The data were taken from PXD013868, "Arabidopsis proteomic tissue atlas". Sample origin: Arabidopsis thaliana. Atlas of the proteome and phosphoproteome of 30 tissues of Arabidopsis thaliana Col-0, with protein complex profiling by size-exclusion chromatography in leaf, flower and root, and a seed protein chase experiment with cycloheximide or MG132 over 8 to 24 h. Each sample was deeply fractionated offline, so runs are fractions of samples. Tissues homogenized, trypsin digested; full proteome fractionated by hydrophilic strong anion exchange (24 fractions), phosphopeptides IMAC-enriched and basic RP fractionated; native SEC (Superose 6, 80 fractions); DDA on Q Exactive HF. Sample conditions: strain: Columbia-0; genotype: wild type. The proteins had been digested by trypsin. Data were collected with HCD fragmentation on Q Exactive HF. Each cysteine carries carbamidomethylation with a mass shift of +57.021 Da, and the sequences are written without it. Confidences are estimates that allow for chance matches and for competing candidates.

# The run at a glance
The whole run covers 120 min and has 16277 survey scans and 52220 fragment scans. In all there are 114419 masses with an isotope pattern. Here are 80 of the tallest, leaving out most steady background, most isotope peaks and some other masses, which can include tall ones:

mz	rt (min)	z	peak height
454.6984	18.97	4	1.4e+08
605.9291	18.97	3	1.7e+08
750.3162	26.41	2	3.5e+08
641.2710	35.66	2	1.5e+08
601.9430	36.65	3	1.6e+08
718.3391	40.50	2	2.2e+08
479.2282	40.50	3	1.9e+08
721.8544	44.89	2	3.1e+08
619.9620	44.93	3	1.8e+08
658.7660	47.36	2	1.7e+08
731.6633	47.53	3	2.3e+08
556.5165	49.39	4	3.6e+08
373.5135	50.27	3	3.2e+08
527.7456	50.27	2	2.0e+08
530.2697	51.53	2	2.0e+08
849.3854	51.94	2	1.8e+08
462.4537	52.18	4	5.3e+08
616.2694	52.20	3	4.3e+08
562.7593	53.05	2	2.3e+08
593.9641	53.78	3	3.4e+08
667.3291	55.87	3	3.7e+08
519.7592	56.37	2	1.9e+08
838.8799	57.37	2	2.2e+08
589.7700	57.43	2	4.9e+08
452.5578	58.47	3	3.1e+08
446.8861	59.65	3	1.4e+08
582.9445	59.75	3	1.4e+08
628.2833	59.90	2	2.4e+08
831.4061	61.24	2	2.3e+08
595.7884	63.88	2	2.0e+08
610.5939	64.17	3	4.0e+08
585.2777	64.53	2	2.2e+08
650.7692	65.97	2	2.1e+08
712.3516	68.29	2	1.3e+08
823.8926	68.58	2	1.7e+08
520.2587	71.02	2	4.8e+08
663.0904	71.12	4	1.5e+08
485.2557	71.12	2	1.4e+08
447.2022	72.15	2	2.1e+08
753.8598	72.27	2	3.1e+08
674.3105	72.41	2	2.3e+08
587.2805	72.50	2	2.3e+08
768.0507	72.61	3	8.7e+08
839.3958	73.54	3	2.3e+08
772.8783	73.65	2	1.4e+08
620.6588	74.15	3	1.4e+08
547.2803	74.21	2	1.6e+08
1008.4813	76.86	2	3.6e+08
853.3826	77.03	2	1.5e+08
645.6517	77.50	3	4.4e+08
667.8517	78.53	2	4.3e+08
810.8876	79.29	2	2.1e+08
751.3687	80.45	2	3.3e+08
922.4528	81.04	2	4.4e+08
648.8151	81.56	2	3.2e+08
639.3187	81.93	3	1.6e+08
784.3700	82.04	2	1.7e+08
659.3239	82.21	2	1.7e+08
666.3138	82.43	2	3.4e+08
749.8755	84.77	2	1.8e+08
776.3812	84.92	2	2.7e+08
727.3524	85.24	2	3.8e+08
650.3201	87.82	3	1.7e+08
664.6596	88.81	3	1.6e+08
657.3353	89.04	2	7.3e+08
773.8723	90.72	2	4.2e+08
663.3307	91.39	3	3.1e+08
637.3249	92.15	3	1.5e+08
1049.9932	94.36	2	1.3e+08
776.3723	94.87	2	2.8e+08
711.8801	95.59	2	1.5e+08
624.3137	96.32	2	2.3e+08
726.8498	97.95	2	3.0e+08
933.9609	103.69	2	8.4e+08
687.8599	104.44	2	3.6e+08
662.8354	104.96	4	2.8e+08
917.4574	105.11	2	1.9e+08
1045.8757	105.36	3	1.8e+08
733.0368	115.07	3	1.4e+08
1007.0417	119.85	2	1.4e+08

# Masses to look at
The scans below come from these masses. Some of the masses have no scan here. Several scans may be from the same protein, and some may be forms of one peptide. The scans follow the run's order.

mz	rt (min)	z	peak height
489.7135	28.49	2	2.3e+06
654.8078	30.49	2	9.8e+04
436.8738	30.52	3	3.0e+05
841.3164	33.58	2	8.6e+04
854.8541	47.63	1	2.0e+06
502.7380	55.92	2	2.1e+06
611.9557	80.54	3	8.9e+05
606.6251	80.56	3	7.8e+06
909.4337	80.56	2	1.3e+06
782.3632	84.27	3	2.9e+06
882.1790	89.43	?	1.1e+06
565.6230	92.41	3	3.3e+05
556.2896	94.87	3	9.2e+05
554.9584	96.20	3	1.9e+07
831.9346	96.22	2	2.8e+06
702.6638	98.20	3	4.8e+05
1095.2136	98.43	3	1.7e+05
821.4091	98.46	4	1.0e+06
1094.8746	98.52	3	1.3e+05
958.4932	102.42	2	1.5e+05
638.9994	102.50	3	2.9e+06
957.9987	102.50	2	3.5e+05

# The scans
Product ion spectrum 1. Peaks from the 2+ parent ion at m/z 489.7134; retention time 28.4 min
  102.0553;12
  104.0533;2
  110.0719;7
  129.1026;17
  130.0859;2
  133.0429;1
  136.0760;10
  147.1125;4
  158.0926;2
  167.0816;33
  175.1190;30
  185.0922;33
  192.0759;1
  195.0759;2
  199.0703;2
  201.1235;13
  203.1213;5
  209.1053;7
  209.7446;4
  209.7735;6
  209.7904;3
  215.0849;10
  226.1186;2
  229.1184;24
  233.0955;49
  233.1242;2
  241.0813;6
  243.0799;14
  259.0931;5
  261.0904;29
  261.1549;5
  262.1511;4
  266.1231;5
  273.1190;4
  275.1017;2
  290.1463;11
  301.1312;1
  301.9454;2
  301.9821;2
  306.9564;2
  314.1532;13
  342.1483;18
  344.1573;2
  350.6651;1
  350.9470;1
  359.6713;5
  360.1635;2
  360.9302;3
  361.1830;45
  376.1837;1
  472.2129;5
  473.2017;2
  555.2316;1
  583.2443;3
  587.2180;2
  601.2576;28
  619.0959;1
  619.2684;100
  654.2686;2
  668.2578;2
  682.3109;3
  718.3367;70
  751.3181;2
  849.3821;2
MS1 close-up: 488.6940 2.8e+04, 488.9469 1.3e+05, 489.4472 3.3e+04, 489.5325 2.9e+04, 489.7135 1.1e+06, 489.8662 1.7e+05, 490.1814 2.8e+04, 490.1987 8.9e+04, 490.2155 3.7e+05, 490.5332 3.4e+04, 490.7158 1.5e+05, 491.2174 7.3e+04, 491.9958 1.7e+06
Suggested sequence: EMVEEADR 0.95
Peak annotations:
- 175.12: y1
- 290.15: y2
- 361.18: y3
- 619.27: y5
- 718.34: y6
- 359.67: y6(2+)
- 849.38: y7
- 261.09: b2
- 158.09: y1-NH3
- 273.12: y2-NH3
- 344.16: y3-NH3
- 472.21: y4-H2O
- 473.20: y4-NH3
- 601.26: y5-H2O
- 301.13: y5-H2O(2+)
- 350.67: y6-H2O(2+)
- 243.08: b2-H2O
- 342.15: b3-H2O
- 102.06: a1
- 233.10: a2
- 201.12: int(VE-CO)
- 229.12: int(VE)
- 241.08: int(EE-H2O)
- 259.09: int(EE)
- 104.05: Imm-M

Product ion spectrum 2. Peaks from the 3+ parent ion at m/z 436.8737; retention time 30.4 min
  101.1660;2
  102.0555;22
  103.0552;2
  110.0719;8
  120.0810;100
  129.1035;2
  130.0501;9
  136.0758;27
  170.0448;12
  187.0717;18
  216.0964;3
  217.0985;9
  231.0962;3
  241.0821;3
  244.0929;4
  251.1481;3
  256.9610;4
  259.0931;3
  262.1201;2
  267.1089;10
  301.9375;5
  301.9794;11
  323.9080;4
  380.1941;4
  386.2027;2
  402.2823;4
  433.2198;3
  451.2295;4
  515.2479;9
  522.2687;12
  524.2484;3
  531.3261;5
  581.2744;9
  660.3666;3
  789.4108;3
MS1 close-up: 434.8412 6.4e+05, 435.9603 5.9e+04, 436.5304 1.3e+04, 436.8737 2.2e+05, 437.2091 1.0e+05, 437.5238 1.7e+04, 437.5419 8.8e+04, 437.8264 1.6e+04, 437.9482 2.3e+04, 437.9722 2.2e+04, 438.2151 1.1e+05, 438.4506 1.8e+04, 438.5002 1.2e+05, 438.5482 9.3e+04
Suggested sequence: FNEEEEEVRK 0.99
Peak annotations:
- 402.28: y3
- 531.33: y4
- 660.37: y5
- 789.41: y6
- 524.25: y8(2+)
- 581.27: y9(2+)
- 262.12: b2
- 129.10: y1-H2O
- 386.20: y6-H2O(2+)
- 515.25: y8-H2O(2+)
- 216.10: int(NE-CO)
- 231.10: int(EE-CO)
- 241.08: int(EE-H2O)
- 244.09: int(NE)
- 259.09: int(EE)
- 102.06: Imm-E
- 120.08: Imm-F

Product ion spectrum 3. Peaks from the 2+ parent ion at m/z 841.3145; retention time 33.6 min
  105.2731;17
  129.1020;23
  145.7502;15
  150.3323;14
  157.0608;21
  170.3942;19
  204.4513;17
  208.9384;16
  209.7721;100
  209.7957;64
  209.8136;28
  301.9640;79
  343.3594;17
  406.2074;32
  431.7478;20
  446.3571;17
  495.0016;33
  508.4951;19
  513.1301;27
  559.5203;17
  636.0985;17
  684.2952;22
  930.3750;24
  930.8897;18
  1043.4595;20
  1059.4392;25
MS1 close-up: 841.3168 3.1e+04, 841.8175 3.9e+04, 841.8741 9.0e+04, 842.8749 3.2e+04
Suggested sequence: CSGCGTEM[Oxidation]VYDSGSR 0.60; something unlisted 0.40
Peak annotations:
- 406.21: y4
- 684.30: y6
- 1059.44: y9

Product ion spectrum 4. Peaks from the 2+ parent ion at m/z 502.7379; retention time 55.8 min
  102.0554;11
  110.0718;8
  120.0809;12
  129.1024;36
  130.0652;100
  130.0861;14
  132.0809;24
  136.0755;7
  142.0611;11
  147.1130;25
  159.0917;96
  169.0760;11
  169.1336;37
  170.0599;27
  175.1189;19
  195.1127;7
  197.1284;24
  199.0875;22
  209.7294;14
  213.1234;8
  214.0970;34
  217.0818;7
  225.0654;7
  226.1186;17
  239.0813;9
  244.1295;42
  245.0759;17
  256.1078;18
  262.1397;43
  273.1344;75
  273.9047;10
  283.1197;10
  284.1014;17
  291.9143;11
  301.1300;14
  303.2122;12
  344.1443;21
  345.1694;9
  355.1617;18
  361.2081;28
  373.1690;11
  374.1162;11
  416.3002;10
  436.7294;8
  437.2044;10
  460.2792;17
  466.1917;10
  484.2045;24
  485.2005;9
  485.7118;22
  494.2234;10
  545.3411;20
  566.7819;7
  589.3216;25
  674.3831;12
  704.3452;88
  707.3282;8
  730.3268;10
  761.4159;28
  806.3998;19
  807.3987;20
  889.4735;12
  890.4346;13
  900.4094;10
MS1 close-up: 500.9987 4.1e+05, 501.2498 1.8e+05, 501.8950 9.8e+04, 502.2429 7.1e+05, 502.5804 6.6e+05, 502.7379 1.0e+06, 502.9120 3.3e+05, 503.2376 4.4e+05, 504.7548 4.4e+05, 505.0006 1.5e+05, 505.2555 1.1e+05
Suggested sequence: NWDEVVDK 0.99
Peak annotations:
- 147.11: y1
- 262.14: y2
- 361.21: y3
- 460.28: y4
- 589.32: y5
- 704.35: y6
- 890.43: y7
- 301.13: b2
- 129.10: y1-H2O
- 130.09: y1-NH3
- 244.13: y2-H2O
- 437.20: y7-NH3(2+)
- 283.12: b2-H2O
- 284.10: b2-NH3
- 273.13: a2
- 494.22: precursor-NH3(2+)
- 344.14: int(DEV)
- 102.06: Imm-E
- 159.09: Imm-W
Probably co-isolated: WWNEQSEEIKR [z=3] - y1 175.12, y2 303.21, b2 373.17, y3 416.30, y4 545.34, y5 674.38, y6 761.42, y7 889.47

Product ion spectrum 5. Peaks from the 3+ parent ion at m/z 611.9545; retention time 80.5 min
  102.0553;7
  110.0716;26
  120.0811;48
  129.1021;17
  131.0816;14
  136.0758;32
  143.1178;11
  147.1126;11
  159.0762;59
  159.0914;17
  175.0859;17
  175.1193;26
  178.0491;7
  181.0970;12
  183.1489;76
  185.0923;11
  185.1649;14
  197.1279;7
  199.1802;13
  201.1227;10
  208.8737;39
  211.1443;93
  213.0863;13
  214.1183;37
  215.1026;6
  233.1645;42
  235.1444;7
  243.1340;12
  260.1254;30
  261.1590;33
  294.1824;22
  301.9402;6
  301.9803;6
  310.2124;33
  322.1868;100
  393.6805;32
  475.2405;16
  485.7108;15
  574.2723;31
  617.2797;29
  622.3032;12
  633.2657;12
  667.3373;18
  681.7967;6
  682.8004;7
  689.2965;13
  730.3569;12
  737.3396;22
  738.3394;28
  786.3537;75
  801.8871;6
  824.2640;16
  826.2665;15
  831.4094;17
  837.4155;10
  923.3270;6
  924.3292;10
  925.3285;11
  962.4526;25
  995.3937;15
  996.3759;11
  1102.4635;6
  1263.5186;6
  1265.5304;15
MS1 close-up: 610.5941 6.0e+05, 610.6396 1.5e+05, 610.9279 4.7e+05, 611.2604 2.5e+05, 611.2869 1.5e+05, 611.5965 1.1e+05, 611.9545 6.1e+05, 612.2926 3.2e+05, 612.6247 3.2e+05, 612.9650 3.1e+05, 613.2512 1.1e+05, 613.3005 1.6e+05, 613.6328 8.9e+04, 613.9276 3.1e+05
Suggested sequence: TGTPLVYGGW[Oxidation]PDHDFR 0.70; something unlisted 0.30
Peak annotations:
- 175.12: y1
- 322.19: y2
- 574.27: y4
- 689.30: y5
- 786.35: y6
- 393.68: y6(2+)
- 1102.46: y9
- 1265.53: y10
- 633.27: y10(2+)
- 682.80: y11(2+)
- 159.08: b2
- 260.13: b3
- 485.71: y7-H2O(2+)
- 131.08: a2
- 310.21: int(PLV)
- 110.07: Imm-H
- 120.08: Imm-F
- 136.08: Imm-Y
- 159.09: Imm-W

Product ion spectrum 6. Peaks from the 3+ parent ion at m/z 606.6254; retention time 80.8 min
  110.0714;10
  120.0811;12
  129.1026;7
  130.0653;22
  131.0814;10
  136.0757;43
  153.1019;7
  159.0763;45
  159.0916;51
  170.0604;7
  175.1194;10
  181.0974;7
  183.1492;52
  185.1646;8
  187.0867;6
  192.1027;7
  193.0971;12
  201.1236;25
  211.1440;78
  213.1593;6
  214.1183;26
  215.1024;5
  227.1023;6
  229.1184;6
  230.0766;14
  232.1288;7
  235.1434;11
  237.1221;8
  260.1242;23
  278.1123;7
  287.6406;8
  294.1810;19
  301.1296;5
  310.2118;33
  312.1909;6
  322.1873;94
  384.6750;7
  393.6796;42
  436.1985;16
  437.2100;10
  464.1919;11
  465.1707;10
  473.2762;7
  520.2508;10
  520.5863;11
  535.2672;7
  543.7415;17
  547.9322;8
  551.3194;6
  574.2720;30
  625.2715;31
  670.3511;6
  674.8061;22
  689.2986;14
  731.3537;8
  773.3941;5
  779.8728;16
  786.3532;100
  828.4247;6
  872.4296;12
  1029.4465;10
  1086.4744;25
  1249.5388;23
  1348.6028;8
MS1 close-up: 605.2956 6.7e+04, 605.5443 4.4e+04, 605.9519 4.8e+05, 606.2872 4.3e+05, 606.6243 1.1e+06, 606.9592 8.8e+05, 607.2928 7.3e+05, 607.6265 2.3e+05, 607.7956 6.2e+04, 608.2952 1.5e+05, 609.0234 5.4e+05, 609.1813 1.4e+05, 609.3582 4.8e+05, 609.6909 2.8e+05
Suggested sequence: TGTPLVYGGWPDHDFR 0.99
Peak annotations:
- 175.12: y1
- 322.19: y2
- 437.21: y3
- 574.27: y4
- 287.64: y4(2+)
- 689.30: y5
- 786.35: y6
- 393.68: y6(2+)
- 1029.45: y8
- 1086.47: y9
- 543.74: y9(2+)
- 1249.54: y10
- 625.27: y10(2+)
- 1348.60: y11
- 674.81: y11(2+)
- 731.35: y12(2+)
- 779.87: y13(2+)
- 520.25: y13(3+)
- 159.08: b2
- 260.12: b3
- 384.68: y6-H2O(2+)
- 551.32: b6-H2O
- 828.42: b9-H2O
- 131.08: a2
- 232.13: a3
- 183.15: int(PL-CO)
- 185.16: int(LV-CO)
- 211.14: int(PL)
- 213.16: int(LV)
- 278.11: int(YGG)
- 294.18: int(TPL-H2O)
- 301.13: int(GGW)
- 310.21: int(PLV)
- 312.19: int(TPL)
- 464.19: int(YGGW)
- 465.17: int(PDHD)
- 473.28: int(PLVY)
- 110.07: Imm-H
- 120.08: Imm-F
- 136.08: Imm-Y
- 159.09: Imm-W
- 520.59: y13(3+) M+1

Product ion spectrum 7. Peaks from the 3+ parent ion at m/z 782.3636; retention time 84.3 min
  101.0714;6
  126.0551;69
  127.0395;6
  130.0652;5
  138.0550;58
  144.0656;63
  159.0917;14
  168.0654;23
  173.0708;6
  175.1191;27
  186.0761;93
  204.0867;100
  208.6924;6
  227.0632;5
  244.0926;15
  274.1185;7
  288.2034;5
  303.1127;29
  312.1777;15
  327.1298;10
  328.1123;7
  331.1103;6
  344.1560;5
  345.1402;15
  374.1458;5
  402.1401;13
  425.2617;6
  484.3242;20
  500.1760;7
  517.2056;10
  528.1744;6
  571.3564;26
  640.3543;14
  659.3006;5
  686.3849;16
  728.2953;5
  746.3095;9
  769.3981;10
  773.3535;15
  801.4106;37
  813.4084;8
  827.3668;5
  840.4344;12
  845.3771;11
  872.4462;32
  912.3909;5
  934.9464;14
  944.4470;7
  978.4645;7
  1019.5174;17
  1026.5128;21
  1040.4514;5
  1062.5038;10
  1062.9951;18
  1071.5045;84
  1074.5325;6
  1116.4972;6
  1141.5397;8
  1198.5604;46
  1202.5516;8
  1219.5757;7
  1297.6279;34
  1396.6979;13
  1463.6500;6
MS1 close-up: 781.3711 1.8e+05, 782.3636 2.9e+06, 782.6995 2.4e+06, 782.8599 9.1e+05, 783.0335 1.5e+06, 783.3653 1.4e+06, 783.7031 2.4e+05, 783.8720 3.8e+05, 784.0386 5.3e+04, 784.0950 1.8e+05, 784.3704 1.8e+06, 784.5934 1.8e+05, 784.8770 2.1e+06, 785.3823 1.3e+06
Suggested sequence: WSGADTQVVGDWAESQLHR with O-linked sugar of composition HexNAc1 (+203.079 Da); the site is not settled 0.90
Peak annotations:
- 175.12: y1
- 312.18: y2
- 425.26: y3
- 640.35: y5
- 769.40: y6
- 840.43: y7
- 1026.51: y8
- 1141.54: y9
- 1198.56: y10
- 1297.63: y11
- 1396.70: y12
- 813.41: y14(2+)
- 934.95: y17(2+)
- 978.46: y18(2+)
- 274.12: b2
- 517.21: b5
- 746.31: b7
- 845.38: b8
- 944.45: b9
- 1116.50: b11
- 728.30: b7-H2O
- 827.37: b8-H2O
- 138.06: HexNAc fragment
- 144.07: HexNAc fragment
- 168.07: HexNAc-2H2O
- 186.08: HexNAc-H2O
- 204.09: HexNAc
- 1071.50: Y0(2+)
- 244.09: int(GAD)
- 327.13: int(DTQ-H2O)
- 345.14: int(DTQ)
- 101.07: Imm-Q
- 159.09: Imm-W

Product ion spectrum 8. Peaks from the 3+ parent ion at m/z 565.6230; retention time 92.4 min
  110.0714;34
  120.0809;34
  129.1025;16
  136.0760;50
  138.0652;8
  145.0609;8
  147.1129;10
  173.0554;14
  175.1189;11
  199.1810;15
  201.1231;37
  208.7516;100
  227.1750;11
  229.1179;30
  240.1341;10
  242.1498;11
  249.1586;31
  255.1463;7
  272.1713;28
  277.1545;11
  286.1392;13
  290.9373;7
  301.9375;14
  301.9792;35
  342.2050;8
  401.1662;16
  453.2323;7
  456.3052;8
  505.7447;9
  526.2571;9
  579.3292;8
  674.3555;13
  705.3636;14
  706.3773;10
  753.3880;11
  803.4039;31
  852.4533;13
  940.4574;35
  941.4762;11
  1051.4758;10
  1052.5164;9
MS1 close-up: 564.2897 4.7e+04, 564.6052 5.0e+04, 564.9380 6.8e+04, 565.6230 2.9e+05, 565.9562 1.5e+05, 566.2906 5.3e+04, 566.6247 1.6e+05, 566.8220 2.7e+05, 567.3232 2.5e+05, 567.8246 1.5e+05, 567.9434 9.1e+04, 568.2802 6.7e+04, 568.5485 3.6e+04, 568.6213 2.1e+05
Suggested sequence: DGLDIIQHEW[Dioxidation]ALPR 0.85; something unlisted 0.15
Peak annotations:
- 175.12: y1
- 272.17: y2
- 674.36: y5
- 803.40: y6
- 940.46: y7
- 705.36: y11(2+)
- 173.06: b2
- 286.14: b3
- 401.17: b4
- 255.15: y2-NH3
- 753.39: y12-NH3(2+)
- 145.06: a2
- 110.07: Imm-H

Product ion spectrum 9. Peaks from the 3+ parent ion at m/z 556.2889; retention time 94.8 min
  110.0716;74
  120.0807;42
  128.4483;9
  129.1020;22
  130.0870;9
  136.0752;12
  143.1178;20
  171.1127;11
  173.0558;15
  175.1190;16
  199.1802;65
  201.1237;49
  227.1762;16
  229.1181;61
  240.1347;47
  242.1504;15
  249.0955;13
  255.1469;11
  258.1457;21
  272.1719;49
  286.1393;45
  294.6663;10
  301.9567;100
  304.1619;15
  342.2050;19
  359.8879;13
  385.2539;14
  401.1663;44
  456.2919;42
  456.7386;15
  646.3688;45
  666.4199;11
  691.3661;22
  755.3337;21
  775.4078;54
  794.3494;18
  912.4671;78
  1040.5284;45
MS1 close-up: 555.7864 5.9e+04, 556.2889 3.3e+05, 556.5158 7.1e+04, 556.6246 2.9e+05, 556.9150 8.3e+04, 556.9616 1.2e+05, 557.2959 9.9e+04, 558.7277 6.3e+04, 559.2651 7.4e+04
Relative to scan 8, this peptide measures about 28.00 Da lighter. Shared peaks include that scan's b2, b3, b4, y1 and y2. Moved by the same mass, divided by the ion's charge: scan 8's y5 to 646.37, y6 to 775.41, y7 to 912.47, y11(2+) to 691.37.
Suggested sequence: DGLDIIQHEW[Trp->Kynurenin]ALPR 0.90
Peak annotations:
- 175.12: y1
- 272.17: y2
- 385.25: y3
- 456.29: y4
- 646.37: y5
- 775.41: y6
- 912.47: y7
- 456.74: y7(2+)
- 1040.53: y8
- 691.37: y11(2+)
- 173.06: b2
- 286.14: b3
- 401.17: b4
- 255.15: y2-NH3
- 258.15: a3
- 143.12: int(GL-CO)
- 171.11: int(GL)
- 199.18: int(II-CO)
- 201.12: int(LD-CO)
- 227.18: int(II)
- 229.12: int(LD)
- 242.15: int(IQ)
- 342.21: int(LDI)
- 110.07: Imm-H

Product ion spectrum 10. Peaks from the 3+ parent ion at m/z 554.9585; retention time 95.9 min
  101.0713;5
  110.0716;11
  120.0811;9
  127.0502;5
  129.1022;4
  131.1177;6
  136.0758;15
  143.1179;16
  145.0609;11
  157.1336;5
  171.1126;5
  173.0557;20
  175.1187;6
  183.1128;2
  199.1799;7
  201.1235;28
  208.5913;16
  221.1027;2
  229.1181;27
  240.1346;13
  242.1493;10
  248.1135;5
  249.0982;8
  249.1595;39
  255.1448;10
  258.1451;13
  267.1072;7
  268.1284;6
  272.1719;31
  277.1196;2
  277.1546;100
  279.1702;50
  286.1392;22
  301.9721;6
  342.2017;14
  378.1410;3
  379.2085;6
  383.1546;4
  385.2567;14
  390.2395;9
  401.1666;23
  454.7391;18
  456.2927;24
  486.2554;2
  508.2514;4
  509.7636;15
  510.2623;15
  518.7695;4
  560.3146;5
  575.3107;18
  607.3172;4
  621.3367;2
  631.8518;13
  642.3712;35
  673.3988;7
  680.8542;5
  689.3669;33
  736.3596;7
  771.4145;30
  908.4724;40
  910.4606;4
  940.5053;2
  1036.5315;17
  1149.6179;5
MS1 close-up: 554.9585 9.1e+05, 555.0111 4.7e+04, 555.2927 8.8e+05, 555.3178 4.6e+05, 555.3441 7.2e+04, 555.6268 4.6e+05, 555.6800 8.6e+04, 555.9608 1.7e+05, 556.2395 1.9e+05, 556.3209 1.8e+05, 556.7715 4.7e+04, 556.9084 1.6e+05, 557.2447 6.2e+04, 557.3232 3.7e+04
Compared with scan 9, this peptide measures about 3.99 Da lighter. Recurring here: that scan's b2, b3, b4, y1, y2, y3 and y4. Moved by the same mass, divided by the ion's charge: that scan's y5 to 642.37, y6 to 771.41, y7 to 908.47, y7(2+) to 454.74, y8 to 1036.53.
Suggested sequence: DGLDIIQHEWALPR 0.99
Peak annotations:
- 175.12: y1
- 272.17: y2
- 385.26: y3
- 456.29: y4
- 642.37: y5
- 771.41: y6
- 908.47: y7
- 454.74: y7(2+)
- 1036.53: y8
- 518.77: y8(2+)
- 1149.62: y9
- 575.31: y9(2+)
- 631.85: y10(2+)
- 689.37: y11(2+)
- 173.06: b2
- 286.14: b3
- 401.17: b4
- 255.14: y2-NH3
- 509.76: y8-H2O(2+)
- 680.85: y11-NH3(2+)
- 268.13: b3-H2O
- 383.15: b4-H2O
- 736.36: b13-NH3(2+)
- 145.06: a2
- 258.15: a3
- 143.12: int(GL-CO)
- 171.11: int(GL)
- 201.12: int(LD-CO)
- 229.12: int(LD)
- 242.15: int(IQ)
- 249.10: int(HE-H2O)
- 267.11: int(HE)
- 342.20: int(LDI)
- 379.21: int(IQH)
- 508.25: int(IQHE)
- 101.07: Imm-Q
- 110.07: Imm-H
- 510.26: y8-H2O(2+) M+1

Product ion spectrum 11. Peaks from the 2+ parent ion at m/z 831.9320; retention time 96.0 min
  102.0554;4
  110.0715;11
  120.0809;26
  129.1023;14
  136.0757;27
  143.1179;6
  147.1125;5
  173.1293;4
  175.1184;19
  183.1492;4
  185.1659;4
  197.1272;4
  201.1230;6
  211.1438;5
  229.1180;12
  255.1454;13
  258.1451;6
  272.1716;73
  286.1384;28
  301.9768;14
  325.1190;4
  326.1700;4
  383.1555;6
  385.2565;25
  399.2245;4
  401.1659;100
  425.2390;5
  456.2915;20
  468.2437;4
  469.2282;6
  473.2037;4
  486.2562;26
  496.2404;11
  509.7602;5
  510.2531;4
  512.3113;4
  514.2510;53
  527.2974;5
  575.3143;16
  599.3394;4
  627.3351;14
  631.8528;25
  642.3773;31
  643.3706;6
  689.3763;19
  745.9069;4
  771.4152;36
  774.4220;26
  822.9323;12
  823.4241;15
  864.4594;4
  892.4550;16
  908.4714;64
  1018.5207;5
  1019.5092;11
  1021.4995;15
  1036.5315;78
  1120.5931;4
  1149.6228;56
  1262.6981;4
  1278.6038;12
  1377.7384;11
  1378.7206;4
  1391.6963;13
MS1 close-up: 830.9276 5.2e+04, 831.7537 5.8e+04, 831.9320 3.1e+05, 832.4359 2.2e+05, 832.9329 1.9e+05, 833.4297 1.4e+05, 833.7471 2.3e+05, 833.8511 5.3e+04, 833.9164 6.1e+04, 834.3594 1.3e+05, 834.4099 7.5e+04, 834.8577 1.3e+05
The same neutral mass as scan 10, in a different charge state and at about the same time. Shared peaks include that scan's y5, y6, y7, y8, y9, y9(2+), y10(2+) and y11(2+).
Suggested sequence: DGLDIIQHEWALPR 0.99
Peak annotations:
- 175.12: y1
- 272.17: y2
- 385.26: y3
- 456.29: y4
- 642.38: y5
- 771.42: y6
- 908.47: y7
- 1036.53: y8
- 1149.62: y9
- 575.31: y9(2+)
- 1262.70: y10
- 631.85: y10(2+)
- 1377.74: y11
- 689.38: y11(2+)
- 745.91: y12(2+)
- 774.42: y13(2+)
- 286.14: b3
- 401.17: b4
- 514.25: b5
- 627.34: b6
- 892.46: b8
- 1021.50: b9
- 1278.60: b11
- 1391.70: b12
- 255.15: y2-NH3
- 1018.52: y8-H2O
- 1019.51: y8-NH3
- 509.76: y8-H2O(2+)
- 510.25: y8-NH3(2+)
- 383.16: b4-H2O
- 496.24: b5-H2O
- 258.15: a3
- 486.26: a5
- 599.34: a6
- 864.46: a8
- 822.93: precursor-H2O(2+)
- 823.42: precursor-NH3(2+)
- 183.15: int(LP-CO)
- 201.12: int(LD-CO)
- 211.14: int(LP)
- 229.12: int(LD)
- 399.22: int(GLDI)
- 102.06: Imm-E
- 110.07: Imm-H

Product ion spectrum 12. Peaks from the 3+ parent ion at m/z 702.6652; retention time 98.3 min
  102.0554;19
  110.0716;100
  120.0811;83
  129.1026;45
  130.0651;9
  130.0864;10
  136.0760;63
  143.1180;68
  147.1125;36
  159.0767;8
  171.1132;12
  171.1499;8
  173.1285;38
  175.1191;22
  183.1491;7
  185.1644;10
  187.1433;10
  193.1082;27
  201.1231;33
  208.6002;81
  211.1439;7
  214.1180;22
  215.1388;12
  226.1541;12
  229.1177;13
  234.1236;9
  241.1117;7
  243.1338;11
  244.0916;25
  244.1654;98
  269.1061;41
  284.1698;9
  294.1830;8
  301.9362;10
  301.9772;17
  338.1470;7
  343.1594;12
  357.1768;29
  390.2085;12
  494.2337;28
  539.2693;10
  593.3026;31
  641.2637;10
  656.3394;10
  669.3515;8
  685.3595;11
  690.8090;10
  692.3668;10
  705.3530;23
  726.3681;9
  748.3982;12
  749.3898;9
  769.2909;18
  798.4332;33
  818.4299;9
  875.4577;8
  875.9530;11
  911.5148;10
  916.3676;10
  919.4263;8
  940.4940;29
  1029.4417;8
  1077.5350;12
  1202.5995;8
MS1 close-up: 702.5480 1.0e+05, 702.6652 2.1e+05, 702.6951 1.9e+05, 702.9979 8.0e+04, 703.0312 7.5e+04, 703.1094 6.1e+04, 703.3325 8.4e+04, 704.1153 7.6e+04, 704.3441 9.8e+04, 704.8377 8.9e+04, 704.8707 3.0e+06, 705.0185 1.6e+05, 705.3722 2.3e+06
Suggested sequence: HMQENEFLHDVFSFTPK 0.99
Peak annotations:
- 147.11: y1
- 244.17: y2
- 726.37: y6
- 940.49: y8
- 1077.54: y9
- 539.27: y9(2+)
- 669.35: y11(2+)
- 919.43: y15(2+)
- 269.11: b2
- 769.29: b6
- 916.37: b7
- 1029.44: b8
- 641.26: b10(2+)
- 690.81: b11(2+)
- 129.10: y1-H2O
- 130.09: y1-NH3
- 226.15: y2-H2O
- 241.11: a2
- 102.06: Imm-E
- 110.07: Imm-H
- 120.08: Imm-F
Probably co-isolated: EHAPSIIFM[Oxidation]DEIDSIGSAR [z=3] - y1 175.12, b3 338.15, y4 390.21, y7 705.35, b7 748.40, y8 818.43

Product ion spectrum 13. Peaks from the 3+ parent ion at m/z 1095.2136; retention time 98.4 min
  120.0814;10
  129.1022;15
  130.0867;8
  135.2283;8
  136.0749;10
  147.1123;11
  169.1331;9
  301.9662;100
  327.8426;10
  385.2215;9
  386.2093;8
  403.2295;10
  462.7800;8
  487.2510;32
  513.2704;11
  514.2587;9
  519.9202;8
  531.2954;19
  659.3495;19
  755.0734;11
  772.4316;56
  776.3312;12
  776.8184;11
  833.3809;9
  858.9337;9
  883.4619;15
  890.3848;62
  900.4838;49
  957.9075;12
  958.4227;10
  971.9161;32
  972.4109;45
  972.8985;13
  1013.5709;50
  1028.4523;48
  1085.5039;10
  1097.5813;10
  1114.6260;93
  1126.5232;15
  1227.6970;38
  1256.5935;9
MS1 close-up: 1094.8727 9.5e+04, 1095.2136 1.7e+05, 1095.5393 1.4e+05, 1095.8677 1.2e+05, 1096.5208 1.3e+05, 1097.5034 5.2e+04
Suggested sequence: DM[Oxidation]LSHSHIGDQAQDLDYLITLQLQQQQK via the M+1 peak 0.85; something unlisted 0.15
Peak annotations:
- 147.11: y1
- 403.23: y3
- 531.30: y4
- 659.35: y5
- 772.43: y6
- 900.48: y7
- 1013.57: y8
- 1114.63: y9
- 1227.70: y10
- 776.33: b14(2+)
- 890.38: b16(2+)
- 971.92: b17(2+)
- 1028.45: b18(2+)
- 129.10: y1-H2O
- 130.09: y1-NH3
- 385.22: y3-H2O
- 386.21: y3-NH3
- 514.26: y4-NH3
- 883.46: y7-NH3
- 1097.58: y9-NH3
- 1126.52: b20-H2O(2+)
- 136.07: Imm-Y
- 972.41: b17(2+) M+1

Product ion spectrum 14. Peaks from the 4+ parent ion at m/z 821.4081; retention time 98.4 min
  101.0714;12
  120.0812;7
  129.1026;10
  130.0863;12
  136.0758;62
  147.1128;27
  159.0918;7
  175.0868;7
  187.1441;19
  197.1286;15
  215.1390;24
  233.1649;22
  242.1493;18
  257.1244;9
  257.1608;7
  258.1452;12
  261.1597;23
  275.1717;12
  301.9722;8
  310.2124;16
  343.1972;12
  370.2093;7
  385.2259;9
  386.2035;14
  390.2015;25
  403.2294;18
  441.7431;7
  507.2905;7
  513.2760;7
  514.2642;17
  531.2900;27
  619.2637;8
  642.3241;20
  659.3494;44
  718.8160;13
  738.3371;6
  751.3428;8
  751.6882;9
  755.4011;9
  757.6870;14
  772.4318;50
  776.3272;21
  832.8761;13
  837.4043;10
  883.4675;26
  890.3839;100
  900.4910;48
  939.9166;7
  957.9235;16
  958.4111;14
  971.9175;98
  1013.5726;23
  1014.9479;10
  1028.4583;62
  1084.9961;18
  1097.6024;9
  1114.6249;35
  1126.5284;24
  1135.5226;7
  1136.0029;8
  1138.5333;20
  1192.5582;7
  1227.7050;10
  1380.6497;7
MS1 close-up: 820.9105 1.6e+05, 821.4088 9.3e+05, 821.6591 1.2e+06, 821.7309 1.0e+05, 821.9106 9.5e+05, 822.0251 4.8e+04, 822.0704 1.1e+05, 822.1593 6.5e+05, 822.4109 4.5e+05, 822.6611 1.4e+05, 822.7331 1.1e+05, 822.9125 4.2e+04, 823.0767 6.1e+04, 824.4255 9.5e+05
Suggested sequence: DM[Oxidation]LSHSHIGDQAQDLDYLITLQLQQQQK 0.99
Peak annotations:
- 147.11: y1
- 275.17: y2
- 403.23: y3
- 531.29: y4
- 659.35: y5
- 772.43: y6
- 900.49: y7
- 1013.57: y8
- 507.29: y8(2+)
- 1114.62: y9
- 1227.71: y10
- 619.26: b11(2+)
- 718.82: b13(2+)
- 776.33: b14(2+)
- 832.88: b15(2+)
- 890.38: b16(2+)
- 971.92: b17(2+)
- 1028.46: b18(2+)
- 1085.00: b19(2+)
- 1135.52: b20(2+)
- 129.10: y1-H2O
- 130.09: y1-NH3
- 257.16: y2-H2O
- 258.15: y2-NH3
- 386.20: y3-NH3
- 513.28: y4-H2O
- 514.26: y4-NH3
- 642.32: y5-NH3
- 755.40: y6-NH3
- 883.47: y7-NH3
- 1097.60: y9-NH3
- 1126.53: b20-H2O(2+)
- 187.14: int(IT-CO)
- 197.13: int(IT-H2O)
- 215.14: int(IT)
- 242.15: int(LQ)
- 257.12: int(QQ)
- 343.20: int(TLQ)
- 370.21: int(QLQ)
- 101.07: Imm-Q
- 136.08: Imm-Y
Probably co-isolated: IFEISDVVM[Oxidation]LDESK [z=2] - b2 261.16, b3 390.20, y6 738.34, y7 837.40, y10 1138.53, y12 1380.65

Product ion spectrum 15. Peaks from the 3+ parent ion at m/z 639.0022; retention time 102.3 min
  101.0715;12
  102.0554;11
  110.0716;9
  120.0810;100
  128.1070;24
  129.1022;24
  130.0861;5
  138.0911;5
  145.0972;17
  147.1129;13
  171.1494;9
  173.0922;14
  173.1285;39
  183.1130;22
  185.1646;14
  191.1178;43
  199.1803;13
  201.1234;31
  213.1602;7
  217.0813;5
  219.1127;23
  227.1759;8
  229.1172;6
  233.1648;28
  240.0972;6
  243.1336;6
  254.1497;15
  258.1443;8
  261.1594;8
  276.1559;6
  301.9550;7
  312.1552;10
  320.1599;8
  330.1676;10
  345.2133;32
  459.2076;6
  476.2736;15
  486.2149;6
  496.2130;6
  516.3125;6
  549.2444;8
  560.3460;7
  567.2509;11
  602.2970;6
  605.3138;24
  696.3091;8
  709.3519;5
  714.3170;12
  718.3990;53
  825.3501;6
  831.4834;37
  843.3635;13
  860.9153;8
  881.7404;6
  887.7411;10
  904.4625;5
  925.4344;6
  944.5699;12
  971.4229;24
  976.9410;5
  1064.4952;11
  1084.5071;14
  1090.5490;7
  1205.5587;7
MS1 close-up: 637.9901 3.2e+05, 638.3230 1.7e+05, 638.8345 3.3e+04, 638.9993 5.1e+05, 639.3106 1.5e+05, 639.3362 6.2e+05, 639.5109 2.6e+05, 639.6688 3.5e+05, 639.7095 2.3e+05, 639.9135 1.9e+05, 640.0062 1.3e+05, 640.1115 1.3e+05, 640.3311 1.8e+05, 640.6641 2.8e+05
Suggested sequence: ETHQAFEQLLIESLEK 0.90
Peak annotations:
- 147.11: y1
- 276.16: y2
- 476.27: y4
- 605.31: y5
- 718.40: y6
- 831.48: y7
- 944.57: y8
- 496.21: b4
- 567.25: b5
- 714.32: b6
- 843.36: b7
- 971.42: b8
- 486.21: b8(2+)
- 1084.51: b9
- 129.10: y1-H2O
- 130.09: y1-NH3
- 258.14: y2-H2O
- 240.10: b4-NH3(2+)
- 549.24: b5-H2O
- 696.31: b6-H2O
- 825.35: b7-H2O
- 102.06: a1
- 173.13: int(SL-CO)
- 183.11: int(SL-H2O)
- 191.12: int(AF-CO)
- 199.18: int(LL-CO)
- 201.12: int(SL)
- 217.08: int(ES)
- 219.11: int(AF)
- 227.18: int(LL)
- 243.13: int(IE)
- 312.16: int(IES-H2O)
- 330.17: int(IES)
- 459.21: int(ESLE)
- 101.07: Imm-Q
- 110.07: Imm-H
- 120.08: Imm-F

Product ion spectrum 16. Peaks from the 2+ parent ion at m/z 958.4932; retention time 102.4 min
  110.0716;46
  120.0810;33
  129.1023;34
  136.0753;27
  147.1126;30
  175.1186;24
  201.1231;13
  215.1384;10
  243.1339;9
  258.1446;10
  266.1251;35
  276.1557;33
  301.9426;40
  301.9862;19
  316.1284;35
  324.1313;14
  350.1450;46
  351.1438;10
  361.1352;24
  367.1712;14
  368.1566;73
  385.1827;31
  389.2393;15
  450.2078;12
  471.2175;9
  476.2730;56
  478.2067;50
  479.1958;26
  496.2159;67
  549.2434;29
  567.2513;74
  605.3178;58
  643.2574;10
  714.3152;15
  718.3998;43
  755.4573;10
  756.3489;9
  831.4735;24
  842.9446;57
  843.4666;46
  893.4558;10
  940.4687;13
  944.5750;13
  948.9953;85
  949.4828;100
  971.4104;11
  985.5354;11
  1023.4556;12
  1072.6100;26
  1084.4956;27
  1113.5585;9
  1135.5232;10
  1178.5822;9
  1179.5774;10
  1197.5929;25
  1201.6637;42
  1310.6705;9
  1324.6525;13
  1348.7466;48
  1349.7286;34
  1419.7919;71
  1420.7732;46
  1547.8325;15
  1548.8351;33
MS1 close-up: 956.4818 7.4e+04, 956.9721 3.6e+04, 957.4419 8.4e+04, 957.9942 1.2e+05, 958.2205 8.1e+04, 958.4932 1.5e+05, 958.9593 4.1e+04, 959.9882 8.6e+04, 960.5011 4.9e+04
Suggested sequence: ETHQAFEQLLIESLEK via the M+1 peak 0.99
Peak annotations:
- 147.11: y1
- 276.16: y2
- 389.24: y3
- 476.27: y4
- 605.32: y5
- 718.40: y6
- 831.47: y7
- 944.58: y8
- 1072.61: y9
- 1201.66: y10
- 1348.75: y11
- 1419.79: y12
- 1547.83: y13
- 842.94: y14(2+)
- 893.46: y15(2+)
- 368.16: b3
- 496.22: b4
- 567.25: b5
- 714.32: b6
- 971.41: b8
- 1084.50: b9
- 1197.59: b10
- 1310.67: b11
- 129.10: y1-H2O
- 258.14: y2-H2O
- 350.15: b3-H2O
- 478.21: b4-H2O
- 479.20: b4-NH3
- 549.24: b5-H2O
- 1179.58: b10-H2O
- 949.00: precursor-H2O(2+)
- 949.48: precursor-NH3(2+)
- 201.12: int(SL)
- 215.14: int(IE-CO)
- 243.13: int(IE)
- 266.13: int(HQ)
- 367.17: int(THQ)
- 110.07: Imm-H
- 120.08: Imm-F
- 1548.84: y13 M+1

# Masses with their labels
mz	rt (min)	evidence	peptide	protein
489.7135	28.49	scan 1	EMVEEADR	CML20
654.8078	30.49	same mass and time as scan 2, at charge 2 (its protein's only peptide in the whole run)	FNEEEEEVRK	RH42 (rests on one peptide)
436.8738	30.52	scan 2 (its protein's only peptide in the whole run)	FNEEEEEVRK	RH42 (rests on one peptide)
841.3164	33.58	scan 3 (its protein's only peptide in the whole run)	CSGCGTEM[Oxidation]VYDSGSR (uncertain)	PGRL1B, if the peptide is right (rests on one peptide)
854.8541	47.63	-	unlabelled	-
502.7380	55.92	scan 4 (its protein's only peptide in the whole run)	NWDEVVDK	Calmodulin-binding heat-shock protein (Q9FHQ0) (rests on one peptide)
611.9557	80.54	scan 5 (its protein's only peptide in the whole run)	TGTPLVYGGW[Oxidation]PDHDFR (uncertain)	At1g78830, if the peptide is right (rests on one peptide)
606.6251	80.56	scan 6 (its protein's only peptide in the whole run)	TGTPLVYGGWPDHDFR	At1g78830 (rests on one peptide)
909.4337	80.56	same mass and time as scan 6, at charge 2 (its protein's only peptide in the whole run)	TGTPLVYGGWPDHDFR	At1g78830 (rests on one peptide)
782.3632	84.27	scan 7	WSGADTQVVGDWAESQLHR with O-linked sugar of composition HexNAc1 (+203.079 Da); the site is not settled	GYF domain-containing protein (F4I983)
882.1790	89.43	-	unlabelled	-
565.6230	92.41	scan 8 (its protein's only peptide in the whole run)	DGLDIIQHEW[Dioxidation]ALPR	ER membrane protein complex subunit 3 (Q9SU27) (rests on one peptide)
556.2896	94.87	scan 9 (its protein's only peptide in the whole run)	DGLDIIQHEW[Trp->Kynurenin]ALPR	ER membrane protein complex subunit 3 (Q9SU27) (rests on one peptide)
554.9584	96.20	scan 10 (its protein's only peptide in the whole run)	DGLDIIQHEWALPR	ER membrane protein complex subunit 3 (Q9SU27) (rests on one peptide)
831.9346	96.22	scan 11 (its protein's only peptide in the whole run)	DGLDIIQHEWALPR	ER membrane protein complex subunit 3 (Q9SU27) (rests on one peptide)
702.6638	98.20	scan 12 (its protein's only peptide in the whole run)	HMQENEFLHDVFSFTPK	SAT32 (rests on one peptide)
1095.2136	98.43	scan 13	DM[Oxidation]LSHSHIGDQAQDLDYLITLQLQQQQK via the M+1 peak	GYF domain-containing protein (F4I983)
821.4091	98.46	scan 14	DM[Oxidation]LSHSHIGDQAQDLDYLITLQLQQQQK	GYF domain-containing protein (F4I983)
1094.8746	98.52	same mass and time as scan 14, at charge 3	DM[Oxidation]LSHSHIGDQAQDLDYLITLQLQQQQK	GYF domain-containing protein (F4I983)
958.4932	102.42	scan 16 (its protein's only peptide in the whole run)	ETHQAFEQLLIESLEK via the M+1 peak	POT7 (rests on one peptide)
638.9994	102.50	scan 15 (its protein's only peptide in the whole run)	ETHQAFEQLLIESLEK	POT7 (rests on one peptide)
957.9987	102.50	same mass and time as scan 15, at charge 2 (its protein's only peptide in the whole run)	ETHQAFEQLLIESLEK	POT7 (rests on one peptide)

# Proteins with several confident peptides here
- Scans 7, 13 and 14: 2 peptides of GYF domain-containing protein (At1g24300, F4I983). These scans cover residues 767-794 and 1122-1140 of its 1495 residues.